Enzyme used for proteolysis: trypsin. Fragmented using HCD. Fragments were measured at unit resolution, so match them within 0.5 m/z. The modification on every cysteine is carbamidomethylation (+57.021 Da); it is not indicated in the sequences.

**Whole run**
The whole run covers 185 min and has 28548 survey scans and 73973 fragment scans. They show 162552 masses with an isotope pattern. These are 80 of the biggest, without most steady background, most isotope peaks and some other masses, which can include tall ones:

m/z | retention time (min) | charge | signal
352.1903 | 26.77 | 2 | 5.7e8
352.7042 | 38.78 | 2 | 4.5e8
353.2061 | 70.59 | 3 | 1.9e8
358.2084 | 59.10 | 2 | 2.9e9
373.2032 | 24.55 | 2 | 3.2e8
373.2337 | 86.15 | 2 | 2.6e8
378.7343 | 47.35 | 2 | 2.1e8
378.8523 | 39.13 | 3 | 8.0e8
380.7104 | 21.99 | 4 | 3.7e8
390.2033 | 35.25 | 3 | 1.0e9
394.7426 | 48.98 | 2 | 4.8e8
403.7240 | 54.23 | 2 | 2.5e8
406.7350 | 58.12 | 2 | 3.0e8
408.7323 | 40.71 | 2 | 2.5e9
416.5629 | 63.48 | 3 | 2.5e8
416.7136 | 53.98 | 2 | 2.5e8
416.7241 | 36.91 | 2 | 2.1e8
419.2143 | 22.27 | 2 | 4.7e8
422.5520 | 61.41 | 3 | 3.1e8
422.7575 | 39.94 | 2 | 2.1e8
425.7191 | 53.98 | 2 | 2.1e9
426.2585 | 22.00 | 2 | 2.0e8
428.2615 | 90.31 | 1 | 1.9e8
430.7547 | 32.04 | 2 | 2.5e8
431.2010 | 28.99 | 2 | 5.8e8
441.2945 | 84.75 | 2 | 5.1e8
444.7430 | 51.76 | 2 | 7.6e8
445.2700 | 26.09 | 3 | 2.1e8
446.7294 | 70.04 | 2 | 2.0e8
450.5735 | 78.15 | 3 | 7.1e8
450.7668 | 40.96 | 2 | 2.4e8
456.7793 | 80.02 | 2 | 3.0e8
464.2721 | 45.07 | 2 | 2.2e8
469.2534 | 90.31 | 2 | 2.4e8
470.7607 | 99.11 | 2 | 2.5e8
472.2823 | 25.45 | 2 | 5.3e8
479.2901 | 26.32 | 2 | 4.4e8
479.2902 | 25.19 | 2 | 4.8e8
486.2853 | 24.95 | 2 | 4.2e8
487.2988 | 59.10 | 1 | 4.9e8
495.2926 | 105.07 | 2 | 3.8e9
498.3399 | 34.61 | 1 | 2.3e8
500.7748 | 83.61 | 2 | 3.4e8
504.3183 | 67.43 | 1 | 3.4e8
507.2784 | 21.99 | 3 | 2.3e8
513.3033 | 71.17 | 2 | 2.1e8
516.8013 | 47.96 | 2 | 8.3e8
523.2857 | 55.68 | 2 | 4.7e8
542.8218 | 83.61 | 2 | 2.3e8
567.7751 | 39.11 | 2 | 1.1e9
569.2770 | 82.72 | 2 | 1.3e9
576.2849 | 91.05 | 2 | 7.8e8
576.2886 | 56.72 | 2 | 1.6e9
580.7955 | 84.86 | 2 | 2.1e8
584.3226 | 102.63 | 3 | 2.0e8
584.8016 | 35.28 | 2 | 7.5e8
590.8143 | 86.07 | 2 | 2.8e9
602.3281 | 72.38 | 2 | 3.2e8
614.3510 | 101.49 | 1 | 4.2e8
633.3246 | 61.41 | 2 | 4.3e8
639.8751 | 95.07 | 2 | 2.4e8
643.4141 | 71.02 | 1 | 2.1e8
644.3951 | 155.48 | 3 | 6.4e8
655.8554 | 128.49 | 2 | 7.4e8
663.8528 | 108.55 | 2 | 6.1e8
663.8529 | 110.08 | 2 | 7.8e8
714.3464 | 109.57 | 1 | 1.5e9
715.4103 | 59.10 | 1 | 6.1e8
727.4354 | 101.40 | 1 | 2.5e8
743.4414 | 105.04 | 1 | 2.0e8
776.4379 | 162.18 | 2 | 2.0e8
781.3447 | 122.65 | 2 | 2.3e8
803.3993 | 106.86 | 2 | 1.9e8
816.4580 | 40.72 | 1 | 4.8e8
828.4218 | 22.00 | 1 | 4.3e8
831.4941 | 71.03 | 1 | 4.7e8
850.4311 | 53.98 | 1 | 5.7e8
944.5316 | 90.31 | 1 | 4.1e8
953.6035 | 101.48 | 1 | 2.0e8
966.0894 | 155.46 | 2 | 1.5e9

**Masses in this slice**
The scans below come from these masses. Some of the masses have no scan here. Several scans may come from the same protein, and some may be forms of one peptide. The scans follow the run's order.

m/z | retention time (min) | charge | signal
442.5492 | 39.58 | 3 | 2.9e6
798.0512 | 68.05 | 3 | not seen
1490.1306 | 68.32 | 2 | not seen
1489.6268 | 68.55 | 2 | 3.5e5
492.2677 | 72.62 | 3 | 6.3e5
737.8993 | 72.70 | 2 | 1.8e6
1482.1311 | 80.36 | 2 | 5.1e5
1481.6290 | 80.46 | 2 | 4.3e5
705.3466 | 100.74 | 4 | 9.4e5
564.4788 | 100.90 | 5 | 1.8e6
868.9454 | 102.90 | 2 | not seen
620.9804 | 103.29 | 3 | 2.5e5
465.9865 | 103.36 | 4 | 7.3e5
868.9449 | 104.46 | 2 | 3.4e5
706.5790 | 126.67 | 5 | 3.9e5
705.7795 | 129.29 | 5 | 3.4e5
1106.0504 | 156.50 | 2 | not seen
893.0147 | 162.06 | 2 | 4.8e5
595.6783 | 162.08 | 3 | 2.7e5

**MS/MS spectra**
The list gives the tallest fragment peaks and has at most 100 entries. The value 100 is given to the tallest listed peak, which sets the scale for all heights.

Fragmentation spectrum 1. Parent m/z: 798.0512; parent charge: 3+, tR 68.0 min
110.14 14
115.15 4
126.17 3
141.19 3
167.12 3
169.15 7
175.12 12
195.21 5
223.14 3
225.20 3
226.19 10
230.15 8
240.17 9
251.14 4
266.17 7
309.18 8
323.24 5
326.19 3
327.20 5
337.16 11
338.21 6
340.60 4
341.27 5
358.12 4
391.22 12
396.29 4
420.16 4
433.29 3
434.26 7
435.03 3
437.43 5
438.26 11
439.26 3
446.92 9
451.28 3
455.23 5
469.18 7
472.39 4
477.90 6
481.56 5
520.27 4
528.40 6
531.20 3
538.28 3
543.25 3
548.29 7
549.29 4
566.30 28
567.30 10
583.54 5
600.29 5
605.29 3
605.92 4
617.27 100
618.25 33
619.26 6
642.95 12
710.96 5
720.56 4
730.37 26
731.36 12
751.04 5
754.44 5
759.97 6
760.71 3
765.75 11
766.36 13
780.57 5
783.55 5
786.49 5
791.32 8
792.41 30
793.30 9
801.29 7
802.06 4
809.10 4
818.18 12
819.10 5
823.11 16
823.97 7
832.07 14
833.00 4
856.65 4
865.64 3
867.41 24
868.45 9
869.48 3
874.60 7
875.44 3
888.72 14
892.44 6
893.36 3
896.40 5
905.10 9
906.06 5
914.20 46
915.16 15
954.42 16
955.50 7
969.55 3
What each peak is: 175.12 is y1, 391.22 is y3, 520.27 is y4, 617.27 is y5, 730.37 is y6, 867.41 is y7, 954.42 is y8, 642.95 is y11(2+), 914.20 is y16(2+), 765.75 is y21(3+), 266.17 is b3, 337.16 is b4, 438.26 is b5, 566.30 is b6, 791.32 is b8, 892.44 is b9, 446.92 is b9(2+), 832.07 is b16(2+), 888.72 is b17(2+), 600.29 is y5-17, 905.10 is y16-18(2+), 548.29 is b6-18, 823.11 is b16-18(2+), 167.12 is a2, 110.14 is H immonium, 439.26 is b5+i, 567.30 is b6+i, 618.25 is y5+i, 731.36 is y6+i, 868.45 is y7+i, 893.36 is b9+i, 955.50 is y8+i
Sequence: PPAATQPQTSETQTSHLPESER - near certain, 99%

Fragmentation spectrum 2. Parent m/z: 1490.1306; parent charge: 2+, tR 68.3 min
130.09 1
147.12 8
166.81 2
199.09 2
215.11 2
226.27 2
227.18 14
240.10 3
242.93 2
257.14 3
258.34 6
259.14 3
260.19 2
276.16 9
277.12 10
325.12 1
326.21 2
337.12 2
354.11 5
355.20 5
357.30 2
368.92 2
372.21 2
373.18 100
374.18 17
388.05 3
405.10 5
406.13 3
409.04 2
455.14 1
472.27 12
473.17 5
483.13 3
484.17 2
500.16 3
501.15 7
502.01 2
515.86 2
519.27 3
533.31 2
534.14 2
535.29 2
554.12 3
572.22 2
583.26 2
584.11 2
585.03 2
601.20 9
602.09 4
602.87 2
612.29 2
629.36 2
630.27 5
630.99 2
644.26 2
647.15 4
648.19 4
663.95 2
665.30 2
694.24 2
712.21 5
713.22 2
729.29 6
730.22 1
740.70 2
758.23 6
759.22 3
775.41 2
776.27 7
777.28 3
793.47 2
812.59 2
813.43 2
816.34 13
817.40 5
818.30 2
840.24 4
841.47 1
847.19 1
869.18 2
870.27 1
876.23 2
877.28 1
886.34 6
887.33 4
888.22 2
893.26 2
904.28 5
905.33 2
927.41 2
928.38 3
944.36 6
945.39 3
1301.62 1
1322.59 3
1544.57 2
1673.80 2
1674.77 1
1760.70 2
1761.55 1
What each peak is: 147.12 is y1, 276.16 is y2, 373.18 is y3, 472.27 is y4, 601.20 is y5, 729.29 is y6, 816.34 is y7, 944.36 is y8, 1544.57 is y13, 1760.70 is y15, 372.21 is b3, 519.27 is b4, 648.19 is b5, 776.27 is b6, 904.28 is b7, 355.20 is y3-18, 712.21 is y6-17, 354.11 is b3-18, 501.15 is b4-18, 630.27 is b5-18, 758.23 is b6-18, 886.34 is b7-18, 374.18 is y3+i, 473.17 is y4+i, 502.01 is b4-18+i, 602.09 is y5+i, 713.22 is y6-17+i, 730.22 is y6+i, 777.28 is b6+i, 817.40 is y7+i, 905.33 is b7+i, 945.39 is y8+i, 1761.55 is y15+i
Sequence: ELEM(+15.99)EQQNEASEENNDQQSQEVPEK via the M+1 peak - near certain, 98%

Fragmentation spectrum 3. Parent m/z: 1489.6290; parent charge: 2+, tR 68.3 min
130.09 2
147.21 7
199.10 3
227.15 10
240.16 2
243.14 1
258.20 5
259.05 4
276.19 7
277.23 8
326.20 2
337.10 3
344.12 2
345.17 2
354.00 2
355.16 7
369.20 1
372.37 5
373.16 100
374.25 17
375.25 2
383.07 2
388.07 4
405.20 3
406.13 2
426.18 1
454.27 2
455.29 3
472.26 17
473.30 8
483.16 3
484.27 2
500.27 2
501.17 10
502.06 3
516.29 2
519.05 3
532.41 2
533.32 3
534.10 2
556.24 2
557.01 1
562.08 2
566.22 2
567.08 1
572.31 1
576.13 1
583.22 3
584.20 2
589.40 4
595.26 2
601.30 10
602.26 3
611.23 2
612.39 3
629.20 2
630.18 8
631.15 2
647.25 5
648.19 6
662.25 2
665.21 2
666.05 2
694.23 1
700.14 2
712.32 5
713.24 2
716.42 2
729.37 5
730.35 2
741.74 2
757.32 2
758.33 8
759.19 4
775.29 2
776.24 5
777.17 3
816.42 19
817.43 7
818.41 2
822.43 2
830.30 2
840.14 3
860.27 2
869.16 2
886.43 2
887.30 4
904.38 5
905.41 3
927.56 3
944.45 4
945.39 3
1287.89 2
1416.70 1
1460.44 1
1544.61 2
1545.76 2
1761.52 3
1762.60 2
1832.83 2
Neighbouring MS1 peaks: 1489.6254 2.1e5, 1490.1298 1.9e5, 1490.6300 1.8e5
What each peak is: 147.21 is y1, 276.19 is y2, 373.16 is y3, 472.26 is y4, 601.30 is y5, 729.37 is y6, 816.42 is y7, 944.45 is y8, 1544.61 is y13, 648.19 is b5, 776.24 is b6, 904.38 is b7, 258.20 is y2-18, 455.29 is y4-17, 583.22 is y5-18, 712.32 is y6-17, 501.17 is b4-18, 630.18 is b5-18, 758.33 is b6-18, 886.43 is b7-18, 887.30 is b7-17, 374.25 is y3+i, 502.06 is b4-18+i, 602.26 is y5+i, 631.15 is b5-18+i, 713.24 is y6-17+i, 730.35 is y6+i, 777.17 is b6+i, 817.43 is y7+i, 905.41 is b7+i, 1545.76 is y13+i
Sequence: ELEM(+15.99)EQQNEASEENNDQQSQEVPEK - near certain, 99%

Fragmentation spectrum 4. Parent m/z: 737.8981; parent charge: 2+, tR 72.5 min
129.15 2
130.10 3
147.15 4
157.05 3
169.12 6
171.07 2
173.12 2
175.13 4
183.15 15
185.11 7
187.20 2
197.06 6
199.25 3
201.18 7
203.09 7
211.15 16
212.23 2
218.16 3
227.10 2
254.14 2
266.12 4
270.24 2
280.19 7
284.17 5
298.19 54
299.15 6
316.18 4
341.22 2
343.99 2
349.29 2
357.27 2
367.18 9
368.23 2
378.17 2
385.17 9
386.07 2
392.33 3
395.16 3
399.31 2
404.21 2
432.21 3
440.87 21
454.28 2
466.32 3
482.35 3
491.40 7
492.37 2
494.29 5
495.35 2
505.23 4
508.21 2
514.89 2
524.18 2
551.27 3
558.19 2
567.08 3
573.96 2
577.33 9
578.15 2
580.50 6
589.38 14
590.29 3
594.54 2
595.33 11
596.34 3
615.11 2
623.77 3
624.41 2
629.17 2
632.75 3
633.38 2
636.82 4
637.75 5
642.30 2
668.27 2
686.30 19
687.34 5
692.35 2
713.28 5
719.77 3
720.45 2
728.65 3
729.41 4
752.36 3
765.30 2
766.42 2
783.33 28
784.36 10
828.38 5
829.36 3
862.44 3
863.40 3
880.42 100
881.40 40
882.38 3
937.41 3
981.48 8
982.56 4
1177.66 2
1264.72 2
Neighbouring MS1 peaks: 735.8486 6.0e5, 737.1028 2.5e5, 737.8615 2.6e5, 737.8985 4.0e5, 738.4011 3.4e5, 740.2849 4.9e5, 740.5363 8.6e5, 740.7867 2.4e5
What each peak is: 147.15 is y1, 686.30 is y7, 783.33 is y8, 880.42 is y9, 440.87 is y9(2+), 981.48 is y10, 1177.66 is y12, 211.15 is b2, 298.19 is b3, 395.16 is b4, 494.29 is b5, 595.33 is b6, 692.35 is b7, 129.15 is y1-18, 130.10 is y1-17, 765.30 is y8-18, 862.44 is y9-18, 863.40 is y9-17, 280.19 is b3-18, 577.33 is b6-18, 183.15 is a2, 367.18 is a4, 466.32 is a5, 589.38 is y6 or y12(2+), 495.35 is b5+i, 578.15 is b6-18+i, 596.34 is b6+i, 687.34 is y7+i, 784.36 is y8+i, 881.40 is y9+i, 982.56 is y10+i
Sequence: PLSPVTPPPPNSGSK - near certain, 99%

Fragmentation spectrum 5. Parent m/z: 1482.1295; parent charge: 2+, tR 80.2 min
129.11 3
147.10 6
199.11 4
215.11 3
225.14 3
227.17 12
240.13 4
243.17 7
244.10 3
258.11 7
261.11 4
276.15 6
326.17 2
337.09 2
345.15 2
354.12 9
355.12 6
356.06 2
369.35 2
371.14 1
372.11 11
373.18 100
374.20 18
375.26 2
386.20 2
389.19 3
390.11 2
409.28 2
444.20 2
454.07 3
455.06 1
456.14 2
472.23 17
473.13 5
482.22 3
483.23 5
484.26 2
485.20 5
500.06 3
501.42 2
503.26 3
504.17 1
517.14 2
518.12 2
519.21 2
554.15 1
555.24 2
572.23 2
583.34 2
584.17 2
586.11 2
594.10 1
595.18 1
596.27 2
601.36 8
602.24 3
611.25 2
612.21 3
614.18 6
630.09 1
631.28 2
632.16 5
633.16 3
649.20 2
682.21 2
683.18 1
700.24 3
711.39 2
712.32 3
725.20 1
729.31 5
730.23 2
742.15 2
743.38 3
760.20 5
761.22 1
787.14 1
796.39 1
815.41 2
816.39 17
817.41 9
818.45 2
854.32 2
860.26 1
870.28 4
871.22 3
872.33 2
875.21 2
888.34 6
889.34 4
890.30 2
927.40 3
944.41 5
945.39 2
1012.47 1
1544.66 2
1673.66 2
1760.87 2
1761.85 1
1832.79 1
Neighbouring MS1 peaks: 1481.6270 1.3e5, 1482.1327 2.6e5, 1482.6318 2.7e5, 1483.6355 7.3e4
What each peak is: 147.10 is y1, 276.15 is y2, 373.18 is y3, 472.23 is y4, 601.36 is y5, 729.31 is y6, 816.39 is y7, 944.41 is y8, 243.17 is b2, 372.11 is b3, 503.26 is b4, 632.16 is b5, 760.20 is b6, 888.34 is b7, 129.11 is y1-18, 258.11 is y2-18, 583.34 is y5-18, 584.17 is y5-17, 711.39 is y6-18, 712.32 is y6-17, 927.40 is y8-17, 225.14 is b2-18, 354.12 is b3-18, 485.20 is b4-18, 614.18 is b5-18, 742.15 is b6-18, 743.38 is b6-17, 870.28 is b7-18, 215.11 is a2, 374.20 is y3+i, 473.13 is y4+i, 602.24 is y5+i, 730.23 is y6+i, 761.22 is b6+i, 817.41 is y7+i, 889.34 is b7+i, 945.39 is y8+i
Sequence: ELEMEQQNEASEENNDQQSQEVPEK via the M+1 peak - near certain, 98%

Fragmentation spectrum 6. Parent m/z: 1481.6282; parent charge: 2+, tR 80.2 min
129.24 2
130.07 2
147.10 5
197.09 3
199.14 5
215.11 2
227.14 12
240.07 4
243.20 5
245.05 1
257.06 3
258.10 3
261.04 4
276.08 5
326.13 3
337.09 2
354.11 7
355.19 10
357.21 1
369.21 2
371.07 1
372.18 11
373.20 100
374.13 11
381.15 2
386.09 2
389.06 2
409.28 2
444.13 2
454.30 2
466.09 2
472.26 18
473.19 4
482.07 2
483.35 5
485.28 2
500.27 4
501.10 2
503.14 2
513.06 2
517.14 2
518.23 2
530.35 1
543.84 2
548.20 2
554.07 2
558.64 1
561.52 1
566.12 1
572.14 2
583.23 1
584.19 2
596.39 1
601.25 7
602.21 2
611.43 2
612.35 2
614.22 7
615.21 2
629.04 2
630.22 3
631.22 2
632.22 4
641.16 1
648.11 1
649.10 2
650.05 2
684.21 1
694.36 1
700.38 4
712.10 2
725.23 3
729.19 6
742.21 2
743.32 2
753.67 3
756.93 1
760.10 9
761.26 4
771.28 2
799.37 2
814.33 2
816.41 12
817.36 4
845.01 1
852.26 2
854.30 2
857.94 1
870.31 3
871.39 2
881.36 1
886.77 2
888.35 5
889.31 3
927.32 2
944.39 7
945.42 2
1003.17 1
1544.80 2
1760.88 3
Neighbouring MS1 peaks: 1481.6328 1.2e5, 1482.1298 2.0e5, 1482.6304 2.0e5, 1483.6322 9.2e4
Relative to scan 3, this peptide measures about 16.00 Da lighter. Shared peaks include scan 3's y1, y2, y3, y4, y5, y7 and y8. Moved by the same mass: scan 3's b5 to 632.22, b6 to 760.10, b7 to 888.35.
What each peak is: 147.10 is y1, 276.08 is y2, 373.20 is y3, 472.26 is y4, 601.25 is y5, 816.41 is y7, 944.39 is y8, 1760.88 is y15, 243.20 is b2, 372.18 is b3, 503.14 is b4, 632.22 is b5, 760.10 is b6, 888.35 is b7, 258.10 is y2-18, 355.19 is y3-18, 354.11 is b3-18, 614.22 is b5-18, 742.21 is b6-18, 870.31 is b7-18, 374.13 is y3+i, 473.19 is y4+i, 602.21 is y5+i, 615.21 is b5-18+i, 761.26 is b6+i, 817.36 is y7+i, 889.31 is b7+i, 945.42 is y8+i
Sequence: ELEMEQQNEASEENNDQQSQEVPEK - near certain, 99%

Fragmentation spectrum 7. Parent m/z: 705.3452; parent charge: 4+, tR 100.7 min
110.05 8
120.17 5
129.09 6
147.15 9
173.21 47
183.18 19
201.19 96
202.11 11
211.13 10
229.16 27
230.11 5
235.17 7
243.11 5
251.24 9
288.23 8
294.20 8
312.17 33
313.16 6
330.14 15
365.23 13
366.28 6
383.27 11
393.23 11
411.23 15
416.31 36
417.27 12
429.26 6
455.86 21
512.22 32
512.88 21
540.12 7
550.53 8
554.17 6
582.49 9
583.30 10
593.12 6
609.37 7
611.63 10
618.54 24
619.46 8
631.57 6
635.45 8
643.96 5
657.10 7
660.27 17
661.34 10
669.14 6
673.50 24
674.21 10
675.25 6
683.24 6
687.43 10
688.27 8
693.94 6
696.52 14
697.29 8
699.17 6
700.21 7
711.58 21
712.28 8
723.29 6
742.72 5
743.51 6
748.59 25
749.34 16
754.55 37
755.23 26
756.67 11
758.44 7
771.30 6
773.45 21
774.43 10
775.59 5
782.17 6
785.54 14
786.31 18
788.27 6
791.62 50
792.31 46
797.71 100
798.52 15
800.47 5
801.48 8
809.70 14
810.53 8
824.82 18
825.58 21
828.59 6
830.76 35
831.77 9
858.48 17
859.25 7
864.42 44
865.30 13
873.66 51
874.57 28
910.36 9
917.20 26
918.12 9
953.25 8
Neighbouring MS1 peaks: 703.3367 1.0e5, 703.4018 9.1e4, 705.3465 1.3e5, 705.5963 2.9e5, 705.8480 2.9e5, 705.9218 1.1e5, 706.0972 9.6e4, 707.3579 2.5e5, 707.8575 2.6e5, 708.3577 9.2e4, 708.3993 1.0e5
What each peak is: 147.15 is y1, 416.31 is y3, 660.27 is y5, 773.45 is y6, 910.36 is y7, 512.22 is y8(2+), 618.54 is y10(2+), 756.67 is y12(2+), 550.53 is y13(3+), 873.66 is y14(2+), 917.20 is y15(2+), 711.58 is y18(3+), 754.55 is y19(3+), 797.71 is y20(3+), 830.76 is y21(3+), 229.16 is b2, 330.14 is b3, 429.26 is b4, 687.43 is b6, 801.48 is b7, 792.31 is b14(2+), 129.09 is y1-18, 211.13 is b2-18, 312.17 is b3-18, 411.23 is b4-18, 201.19 is a2, 864.42 is y22(3+) or y14-18(2+), 110.05 is H immonium, 120.17 is F immonium, 417.27 is y3+i, 774.43 is y6+i
Sequence: EVTVEENNASPHFEPDLHIEDLRK - near certain, 99%

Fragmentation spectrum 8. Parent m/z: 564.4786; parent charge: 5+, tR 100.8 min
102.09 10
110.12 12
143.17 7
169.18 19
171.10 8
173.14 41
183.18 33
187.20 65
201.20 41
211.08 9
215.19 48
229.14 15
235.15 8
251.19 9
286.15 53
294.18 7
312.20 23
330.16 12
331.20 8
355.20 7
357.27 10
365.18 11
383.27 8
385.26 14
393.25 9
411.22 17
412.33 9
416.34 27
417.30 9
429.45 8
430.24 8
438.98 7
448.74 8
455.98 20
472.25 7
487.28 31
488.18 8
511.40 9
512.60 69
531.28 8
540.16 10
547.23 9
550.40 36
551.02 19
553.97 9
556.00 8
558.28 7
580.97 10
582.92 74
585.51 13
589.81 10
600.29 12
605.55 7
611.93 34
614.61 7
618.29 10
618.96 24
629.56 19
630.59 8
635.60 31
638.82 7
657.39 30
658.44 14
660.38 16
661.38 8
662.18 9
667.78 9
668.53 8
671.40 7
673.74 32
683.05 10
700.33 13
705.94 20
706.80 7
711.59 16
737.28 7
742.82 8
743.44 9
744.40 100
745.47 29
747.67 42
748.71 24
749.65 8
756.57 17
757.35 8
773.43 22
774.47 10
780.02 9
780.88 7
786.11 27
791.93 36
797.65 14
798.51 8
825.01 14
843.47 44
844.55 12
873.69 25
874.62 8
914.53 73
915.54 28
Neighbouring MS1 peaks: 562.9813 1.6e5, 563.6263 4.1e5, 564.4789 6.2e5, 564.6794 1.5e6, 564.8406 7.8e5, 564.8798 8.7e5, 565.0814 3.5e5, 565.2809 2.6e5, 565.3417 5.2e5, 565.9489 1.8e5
The same neutral mass as scan 7, at another charge and at about the same time. The peaks in common include scan 7's b2, b3, y3, y5, y6, y12(2+), y13(3+) and y14(2+).
What each peak is: 416.34 is y3, 531.28 is y4, 660.38 is y5, 773.43 is y6, 756.57 is y12(2+), 825.01 is y13(2+), 550.40 is y13(3+), 873.69 is y14(2+), 582.92 is y14(3+), 611.93 is y15(3+), 635.60 is y16(3+), 673.74 is y17(3+), 229.14 is b2, 330.16 is b3, 558.28 is b5, 211.08 is b2-18, 312.20 is b3-18, 411.22 is b4-18, 102.09 is a1, 201.20 is a2, 110.12 is H immonium, 417.30 is y3+i, 661.38 is y5+i, 774.47 is y6+i
Sequence: EVTVEENNASPHFEPDLHIEDLRK - near certain, 99%

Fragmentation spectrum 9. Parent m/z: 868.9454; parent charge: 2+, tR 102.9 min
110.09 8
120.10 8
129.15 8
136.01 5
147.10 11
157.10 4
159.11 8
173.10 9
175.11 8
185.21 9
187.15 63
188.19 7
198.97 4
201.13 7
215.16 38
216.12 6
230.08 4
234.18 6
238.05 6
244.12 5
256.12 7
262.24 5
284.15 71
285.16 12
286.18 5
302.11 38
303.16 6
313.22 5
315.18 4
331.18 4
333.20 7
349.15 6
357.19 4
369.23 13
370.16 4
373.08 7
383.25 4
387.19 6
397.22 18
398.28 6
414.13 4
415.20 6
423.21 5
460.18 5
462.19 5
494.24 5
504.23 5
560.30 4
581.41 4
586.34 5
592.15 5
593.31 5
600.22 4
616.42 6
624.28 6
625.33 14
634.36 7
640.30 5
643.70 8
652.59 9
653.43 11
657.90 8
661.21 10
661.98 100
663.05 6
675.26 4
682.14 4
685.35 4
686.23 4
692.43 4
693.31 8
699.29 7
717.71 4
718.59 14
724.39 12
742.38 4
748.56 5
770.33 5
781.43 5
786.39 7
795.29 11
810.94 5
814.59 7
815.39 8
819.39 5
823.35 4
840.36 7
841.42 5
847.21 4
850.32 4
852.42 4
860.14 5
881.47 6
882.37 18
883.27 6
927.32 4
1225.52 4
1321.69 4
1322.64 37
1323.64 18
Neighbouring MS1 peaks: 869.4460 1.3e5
What each peak is: 175.11 is y1, 262.24 is y2, 333.20 is y3, 462.19 is y4, 625.33 is y5, 724.39 is y6, 795.29 is y7, 882.37 is y8, 1225.52 is y12, 1322.64 is y13, 661.98 is y13(2+), 718.59 is y14(2+), 215.16 is b2, 302.11 is b3, 415.20 is b4, 157.10 is y1-18, 244.12 is y2-18, 315.18 is y3-18, 284.15 is b3-18, 397.22 is b4-18, 494.24 is b5-18, 581.41 is b6-18, 187.15 is a2, 387.19 is a4, 136.01 is Y immonium, 398.28 is b4-18+i, 883.27 is y8+i, 1323.64 is y13+i
Sequence: TISLPSAGQSAVYQ(+0.98)ASR - near certain, 99%

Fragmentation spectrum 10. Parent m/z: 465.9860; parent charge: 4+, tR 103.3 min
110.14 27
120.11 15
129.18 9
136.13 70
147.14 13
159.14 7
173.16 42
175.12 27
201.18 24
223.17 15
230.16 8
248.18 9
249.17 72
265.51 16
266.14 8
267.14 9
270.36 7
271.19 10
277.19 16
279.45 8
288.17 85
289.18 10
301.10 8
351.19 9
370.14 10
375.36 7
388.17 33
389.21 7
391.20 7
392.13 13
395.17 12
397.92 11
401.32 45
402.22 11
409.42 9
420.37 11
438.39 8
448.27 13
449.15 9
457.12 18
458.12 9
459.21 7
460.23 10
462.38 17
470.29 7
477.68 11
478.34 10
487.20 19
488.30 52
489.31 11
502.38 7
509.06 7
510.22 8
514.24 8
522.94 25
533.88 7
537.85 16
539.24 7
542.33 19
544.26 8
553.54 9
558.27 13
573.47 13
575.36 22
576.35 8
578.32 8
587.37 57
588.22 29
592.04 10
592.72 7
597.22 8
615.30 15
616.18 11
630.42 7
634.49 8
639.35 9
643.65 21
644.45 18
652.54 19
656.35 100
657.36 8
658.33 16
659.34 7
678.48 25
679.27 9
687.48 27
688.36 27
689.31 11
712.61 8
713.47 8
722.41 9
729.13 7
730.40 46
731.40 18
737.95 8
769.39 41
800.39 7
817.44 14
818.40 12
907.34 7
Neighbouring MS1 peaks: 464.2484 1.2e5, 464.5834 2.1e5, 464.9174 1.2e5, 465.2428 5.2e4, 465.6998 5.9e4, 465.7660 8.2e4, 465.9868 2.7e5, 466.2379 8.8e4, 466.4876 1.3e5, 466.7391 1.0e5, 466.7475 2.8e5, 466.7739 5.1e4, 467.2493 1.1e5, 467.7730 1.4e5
What each peak is: 175.12 is y1, 288.17 is y2, 401.32 is y3, 488.30 is y4, 575.36 is y5, 817.44 is y7, 409.42 is y7(2+), 477.68 is y8(2+), 542.33 is y9(2+), 652.54 is y11(2+), 388.17 is b3, 487.20 is b4, 558.27 is b5, 615.30 is b6, 907.34 is b8, 522.94 is b9(2+), 587.37 is b10(2+), 687.48 is b12(2+), 271.19 is y2-17, 470.29 is y4-18, 800.39 is y7-17, 370.14 is b3-18, 597.22 is b6-18, 578.32 is b10-18(2+), 110.14 is H immonium, 136.13 is Y immonium, 389.21 is b3+i, 402.22 is y3+i, 489.31 is y4+i, 576.35 is y5+i
Sequence: SYHVAGYEHELSSLLR - near certain, 99%

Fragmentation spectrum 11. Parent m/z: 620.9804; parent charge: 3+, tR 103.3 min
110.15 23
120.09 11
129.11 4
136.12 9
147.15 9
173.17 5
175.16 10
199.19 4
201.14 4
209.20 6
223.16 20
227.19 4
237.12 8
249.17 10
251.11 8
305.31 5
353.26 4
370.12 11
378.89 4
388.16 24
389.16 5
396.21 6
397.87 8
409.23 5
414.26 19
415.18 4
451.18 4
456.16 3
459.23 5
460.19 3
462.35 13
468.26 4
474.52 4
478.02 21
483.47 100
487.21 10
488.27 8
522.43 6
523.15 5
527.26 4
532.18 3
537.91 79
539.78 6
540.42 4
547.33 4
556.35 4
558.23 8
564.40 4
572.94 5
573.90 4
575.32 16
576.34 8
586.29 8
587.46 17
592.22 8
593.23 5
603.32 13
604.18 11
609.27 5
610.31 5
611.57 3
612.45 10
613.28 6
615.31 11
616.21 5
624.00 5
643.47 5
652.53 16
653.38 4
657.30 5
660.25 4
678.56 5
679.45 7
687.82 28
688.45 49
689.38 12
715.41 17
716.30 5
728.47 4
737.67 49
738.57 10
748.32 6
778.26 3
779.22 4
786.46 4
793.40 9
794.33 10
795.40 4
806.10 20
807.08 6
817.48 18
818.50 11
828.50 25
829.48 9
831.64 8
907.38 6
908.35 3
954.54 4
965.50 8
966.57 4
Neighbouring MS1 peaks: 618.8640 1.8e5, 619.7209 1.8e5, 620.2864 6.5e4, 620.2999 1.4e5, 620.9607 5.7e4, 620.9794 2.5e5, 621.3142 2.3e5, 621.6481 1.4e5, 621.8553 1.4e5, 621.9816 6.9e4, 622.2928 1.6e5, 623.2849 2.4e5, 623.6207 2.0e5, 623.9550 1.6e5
The same neutral mass as scan 10, at another charge and at about the same time. Recurring here: that scan's b8, b10(2+), y1, y4, y5, y7, y8(2+) and y11(2+).
What each peak is: 175.16 is y1, 488.27 is y4, 575.32 is y5, 688.45 is y6, 817.48 is y7, 954.54 is y8, 478.02 is y8(2+), 652.53 is y11(2+), 737.67 is y13(2+), 806.10 is y14(2+), 537.91 is y14(3+), 592.22 is y15(3+), 251.11 is b2, 388.16 is b3, 487.21 is b4, 558.23 is b5, 615.31 is b6, 907.38 is b8, 587.46 is b10(2+), 370.12 is b3-18, 223.16 is a2, 110.15 is H immonium, 136.12 is Y immonium, 389.16 is b3+i, 576.34 is y5+i, 616.21 is b6+i, 689.38 is y6+i, 818.50 is y7+i, 908.35 is b8+i
Sequence: SYHVAGYEHELSSLLR - near certain, 99%

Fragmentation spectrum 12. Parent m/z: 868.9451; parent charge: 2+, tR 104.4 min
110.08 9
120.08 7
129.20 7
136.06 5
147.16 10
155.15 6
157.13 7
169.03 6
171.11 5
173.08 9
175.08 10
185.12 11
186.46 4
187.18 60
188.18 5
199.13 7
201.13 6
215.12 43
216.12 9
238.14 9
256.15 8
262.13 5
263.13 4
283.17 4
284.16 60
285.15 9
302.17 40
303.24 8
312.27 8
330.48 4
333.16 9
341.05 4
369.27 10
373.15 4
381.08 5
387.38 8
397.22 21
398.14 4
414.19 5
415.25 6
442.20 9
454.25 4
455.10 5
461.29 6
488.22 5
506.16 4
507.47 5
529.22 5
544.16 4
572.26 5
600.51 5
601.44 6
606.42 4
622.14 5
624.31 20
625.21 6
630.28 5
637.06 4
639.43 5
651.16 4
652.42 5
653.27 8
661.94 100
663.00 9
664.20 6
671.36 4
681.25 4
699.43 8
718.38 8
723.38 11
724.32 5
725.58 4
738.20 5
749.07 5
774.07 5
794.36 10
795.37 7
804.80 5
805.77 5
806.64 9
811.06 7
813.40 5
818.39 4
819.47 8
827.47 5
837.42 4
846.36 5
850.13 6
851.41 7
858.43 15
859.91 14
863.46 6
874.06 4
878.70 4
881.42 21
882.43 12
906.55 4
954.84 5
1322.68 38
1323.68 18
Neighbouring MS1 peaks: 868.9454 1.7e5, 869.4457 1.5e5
Same precursor as scan 9. A modification may sit on another residue here, which would move the fragments between the two sites. Recurring here: scan 9's b3, b4, y1, y2, y3, y13, y13(2+) and y14(2+).
What each peak is: 175.08 is y1, 262.13 is y2, 333.16 is y3, 461.29 is y4, 624.31 is y5, 723.38 is y6, 794.36 is y7, 881.42 is y8, 1322.68 is y13, 661.94 is y13(2+), 718.38 is y14(2+), 818.39 is y16(2+), 215.12 is b2, 302.17 is b3, 415.25 is b4, 157.13 is y1-18, 863.46 is y8-18, 284.16 is b3-18, 397.22 is b4-18, 652.42 is b7-18, 187.18 is a2, 699.43 is a8, 859.91 is prec-18(2+), 136.06 is Y immonium, 398.14 is b4-18+i, 625.21 is y5+i, 724.32 is y6+i, 882.43 is y8+i, 1323.68 is y13+i
Sequence: TISLPSAGQ(+0.98)SAVYQASR - likely, 80% / something unlisted - long shot, 20%

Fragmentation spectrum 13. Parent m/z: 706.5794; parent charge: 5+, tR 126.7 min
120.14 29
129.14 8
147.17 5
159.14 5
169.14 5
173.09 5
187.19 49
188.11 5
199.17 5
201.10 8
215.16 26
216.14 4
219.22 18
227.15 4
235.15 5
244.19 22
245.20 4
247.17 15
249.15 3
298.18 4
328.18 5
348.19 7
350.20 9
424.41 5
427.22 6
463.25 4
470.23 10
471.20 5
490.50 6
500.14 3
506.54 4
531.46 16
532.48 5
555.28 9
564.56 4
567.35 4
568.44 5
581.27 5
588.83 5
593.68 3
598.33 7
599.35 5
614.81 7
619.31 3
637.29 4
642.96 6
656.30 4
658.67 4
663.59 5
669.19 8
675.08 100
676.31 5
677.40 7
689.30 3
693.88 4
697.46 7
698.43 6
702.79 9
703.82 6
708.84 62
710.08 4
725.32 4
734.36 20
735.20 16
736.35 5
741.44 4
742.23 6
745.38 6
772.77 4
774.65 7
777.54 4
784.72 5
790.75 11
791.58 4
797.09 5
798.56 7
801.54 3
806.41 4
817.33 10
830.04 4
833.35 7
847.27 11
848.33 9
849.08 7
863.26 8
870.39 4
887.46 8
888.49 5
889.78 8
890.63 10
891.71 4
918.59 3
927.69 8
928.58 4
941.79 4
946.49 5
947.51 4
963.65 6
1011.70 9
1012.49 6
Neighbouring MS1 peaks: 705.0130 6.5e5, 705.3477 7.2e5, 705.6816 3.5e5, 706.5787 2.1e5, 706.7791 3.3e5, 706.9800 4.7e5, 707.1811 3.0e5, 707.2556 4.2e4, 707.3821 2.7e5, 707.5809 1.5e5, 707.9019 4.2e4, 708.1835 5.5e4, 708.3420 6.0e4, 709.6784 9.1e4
What each peak is: 147.17 is y1, 244.19 is y2, 470.23 is y4, 598.33 is y5, 697.46 is y6, 887.46 is y7, 734.36 is y12(2+), 863.26 is y14(2+), 1011.70 is y17(2+), 675.08 is y17(3+), 708.84 is y18(3+), 790.75 is y20(3+), 215.16 is b2, 328.18 is b3, 677.40 is b6, 946.49 is b9, 531.46 is b10(2+), 129.14 is y1-18, 187.19 is a2, 120.14 is F immonium, 888.49 is y7+i
Sequence: TLLPHDPTADVFVTPAEEKPIEIQW(+3.99)VKPEPK - very likely, 90%

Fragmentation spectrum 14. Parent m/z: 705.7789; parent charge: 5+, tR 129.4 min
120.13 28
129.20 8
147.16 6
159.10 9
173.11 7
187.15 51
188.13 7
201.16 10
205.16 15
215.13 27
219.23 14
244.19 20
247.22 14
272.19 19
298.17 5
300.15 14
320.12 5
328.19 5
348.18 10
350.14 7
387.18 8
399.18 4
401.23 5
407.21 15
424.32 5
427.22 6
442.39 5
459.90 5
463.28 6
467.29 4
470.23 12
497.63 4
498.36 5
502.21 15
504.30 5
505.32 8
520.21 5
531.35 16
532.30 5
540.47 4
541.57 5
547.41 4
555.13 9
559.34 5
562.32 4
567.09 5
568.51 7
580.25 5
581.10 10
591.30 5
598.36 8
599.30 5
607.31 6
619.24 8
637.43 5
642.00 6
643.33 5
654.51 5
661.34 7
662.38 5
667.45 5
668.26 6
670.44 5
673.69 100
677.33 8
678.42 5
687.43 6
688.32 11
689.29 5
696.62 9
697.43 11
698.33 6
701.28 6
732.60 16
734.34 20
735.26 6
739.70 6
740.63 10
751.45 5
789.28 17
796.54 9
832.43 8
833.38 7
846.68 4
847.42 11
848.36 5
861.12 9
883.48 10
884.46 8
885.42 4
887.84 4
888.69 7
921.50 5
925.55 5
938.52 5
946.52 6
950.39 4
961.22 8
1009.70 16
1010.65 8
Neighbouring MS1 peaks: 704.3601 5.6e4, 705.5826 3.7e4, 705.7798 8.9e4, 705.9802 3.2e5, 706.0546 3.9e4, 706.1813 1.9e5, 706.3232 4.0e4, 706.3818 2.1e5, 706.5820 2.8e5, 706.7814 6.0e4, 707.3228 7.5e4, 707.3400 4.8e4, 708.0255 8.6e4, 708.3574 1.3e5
Compared with scan 13, the neutral mass is about 4.00 Da lighter. Shared peaks include that scan's b6, b9, b10(2+), y1, y2, y4, y5 and y6. Shifted by that mass, divided by the ion's charge: that scan's y7 to 883.48, y12(2+) to 732.60, y14(2+) to 861.12, y17(2+) to 1009.70, y17(3+) to 673.69.
What each peak is: 147.16 is y1, 244.19 is y2, 470.23 is y4, 598.36 is y5, 697.43 is y6, 883.48 is y7, 732.60 is y12(2+), 796.54 is y13(2+), 861.12 is y14(2+), 925.55 is y15(2+), 1009.70 is y17(2+), 673.69 is y17(3+), 789.28 is y20(3+), 215.13 is b2, 328.19 is b3, 562.32 is b5, 677.33 is b6, 946.52 is b9, 531.35 is b10(2+), 688.32 is b19(3+), 407.21 is b4-18, 187.15 is a2, 847.42 is a8, 300.15 is a3 or y5(2+), 120.13 is F immonium, 159.10 is W immonium, 698.33 is y6+i
Sequence: TLLPHDPTADVFVTPAEEKPIEIQWVKPEPK - near certain, 99%

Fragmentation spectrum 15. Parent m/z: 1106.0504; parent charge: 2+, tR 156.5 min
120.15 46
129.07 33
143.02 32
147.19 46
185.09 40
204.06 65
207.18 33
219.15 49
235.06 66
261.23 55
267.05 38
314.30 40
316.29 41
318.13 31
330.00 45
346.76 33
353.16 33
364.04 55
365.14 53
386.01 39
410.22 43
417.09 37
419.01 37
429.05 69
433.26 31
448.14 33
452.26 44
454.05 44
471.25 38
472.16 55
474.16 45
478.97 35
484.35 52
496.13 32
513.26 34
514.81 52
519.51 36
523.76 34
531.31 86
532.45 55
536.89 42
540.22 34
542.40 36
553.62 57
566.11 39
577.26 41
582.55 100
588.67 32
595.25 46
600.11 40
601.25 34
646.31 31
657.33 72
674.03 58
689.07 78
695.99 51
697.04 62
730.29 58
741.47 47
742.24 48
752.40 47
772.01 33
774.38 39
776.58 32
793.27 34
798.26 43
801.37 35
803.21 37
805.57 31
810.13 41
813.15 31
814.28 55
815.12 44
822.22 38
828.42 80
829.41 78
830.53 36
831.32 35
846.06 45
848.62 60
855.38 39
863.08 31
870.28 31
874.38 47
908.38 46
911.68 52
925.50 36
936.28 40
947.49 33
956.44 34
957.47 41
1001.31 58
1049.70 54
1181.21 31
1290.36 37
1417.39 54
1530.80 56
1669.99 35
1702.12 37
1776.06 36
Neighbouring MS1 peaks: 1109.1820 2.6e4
What each peak is: 531.31 is y4, 741.47 is y6, 828.42 is y7, 956.44 is y8, 1530.80 is y13, 235.06 is b2, 364.04 is b3, 513.26 is y4-18, 207.18 is a2, 120.15 is F immonium
Sequence: AYEFAVDQLAFQSPLPVCR - very likely, 90%

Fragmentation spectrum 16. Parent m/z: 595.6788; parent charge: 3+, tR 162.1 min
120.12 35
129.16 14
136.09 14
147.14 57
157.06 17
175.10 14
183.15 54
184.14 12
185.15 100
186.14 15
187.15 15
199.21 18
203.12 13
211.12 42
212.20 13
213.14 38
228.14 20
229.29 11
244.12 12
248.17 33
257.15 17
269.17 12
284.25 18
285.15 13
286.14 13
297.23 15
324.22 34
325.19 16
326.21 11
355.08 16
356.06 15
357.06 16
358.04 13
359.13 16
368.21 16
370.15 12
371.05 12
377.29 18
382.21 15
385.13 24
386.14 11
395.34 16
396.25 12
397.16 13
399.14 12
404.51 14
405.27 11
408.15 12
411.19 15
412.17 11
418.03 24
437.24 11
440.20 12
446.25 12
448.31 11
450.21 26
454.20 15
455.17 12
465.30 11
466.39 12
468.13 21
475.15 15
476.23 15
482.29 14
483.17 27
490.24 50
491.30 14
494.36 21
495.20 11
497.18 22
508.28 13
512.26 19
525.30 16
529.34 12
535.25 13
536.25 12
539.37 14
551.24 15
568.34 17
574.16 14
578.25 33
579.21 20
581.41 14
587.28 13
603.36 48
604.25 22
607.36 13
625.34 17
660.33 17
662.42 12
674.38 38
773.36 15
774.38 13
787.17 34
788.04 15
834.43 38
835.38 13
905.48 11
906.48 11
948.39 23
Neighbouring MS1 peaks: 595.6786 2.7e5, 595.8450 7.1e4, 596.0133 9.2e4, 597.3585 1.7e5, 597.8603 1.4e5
What each peak is: 147.14 is y1, 248.17 is y2, 377.29 is y3, 490.24 is y4, 603.36 is y5, 674.38 is y6, 834.43 is y7, 948.39 is y8, 625.34 is y11(2+), 787.17 is y14(2+), 213.14 is b2, 359.13 is y3-18, 185.15 is a2, 491.30 is y4+i, 604.25 is y5+i, 835.38 is y7+i
Sequence: VIPILSTLNCALLETK - near certain, 99%

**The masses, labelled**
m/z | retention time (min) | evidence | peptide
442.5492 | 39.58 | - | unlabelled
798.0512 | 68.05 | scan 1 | PPAATQPQTSETQTSHLPESER
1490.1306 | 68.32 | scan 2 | ELEM(+15.99)EQQNEASEENNDQQSQEVPEK via the M+1 peak
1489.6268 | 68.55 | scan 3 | ELEM(+15.99)EQQNEASEENNDQQSQEVPEK
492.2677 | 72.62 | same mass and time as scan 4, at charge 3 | PLSPVTPPPPNSGSK
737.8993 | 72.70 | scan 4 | PLSPVTPPPPNSGSK
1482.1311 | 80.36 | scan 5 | ELEMEQQNEASEENNDQQSQEVPEK via the M+1 peak
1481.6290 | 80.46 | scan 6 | ELEMEQQNEASEENNDQQSQEVPEK
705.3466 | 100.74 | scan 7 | EVTVEENNASPHFEPDLHIEDLRK
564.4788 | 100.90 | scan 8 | EVTVEENNASPHFEPDLHIEDLRK
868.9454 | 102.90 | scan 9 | TISLPSAGQSAVYQ(+0.98)ASR
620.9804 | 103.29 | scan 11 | SYHVAGYEHELSSLLR
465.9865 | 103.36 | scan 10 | SYHVAGYEHELSSLLR
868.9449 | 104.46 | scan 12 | TISLPSAGQ(+0.98)SAVYQASR (uncertain)
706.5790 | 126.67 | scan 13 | TLLPHDPTADVFVTPAEEKPIEIQW(+3.99)VKPEPK
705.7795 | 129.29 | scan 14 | TLLPHDPTADVFVTPAEEKPIEIQWVKPEPK
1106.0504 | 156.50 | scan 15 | AYEFAVDQLAFQSPLPVCR
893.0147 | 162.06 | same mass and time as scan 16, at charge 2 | VIPILSTLNCALLETK
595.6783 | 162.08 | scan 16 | VIPILSTLNCALLETK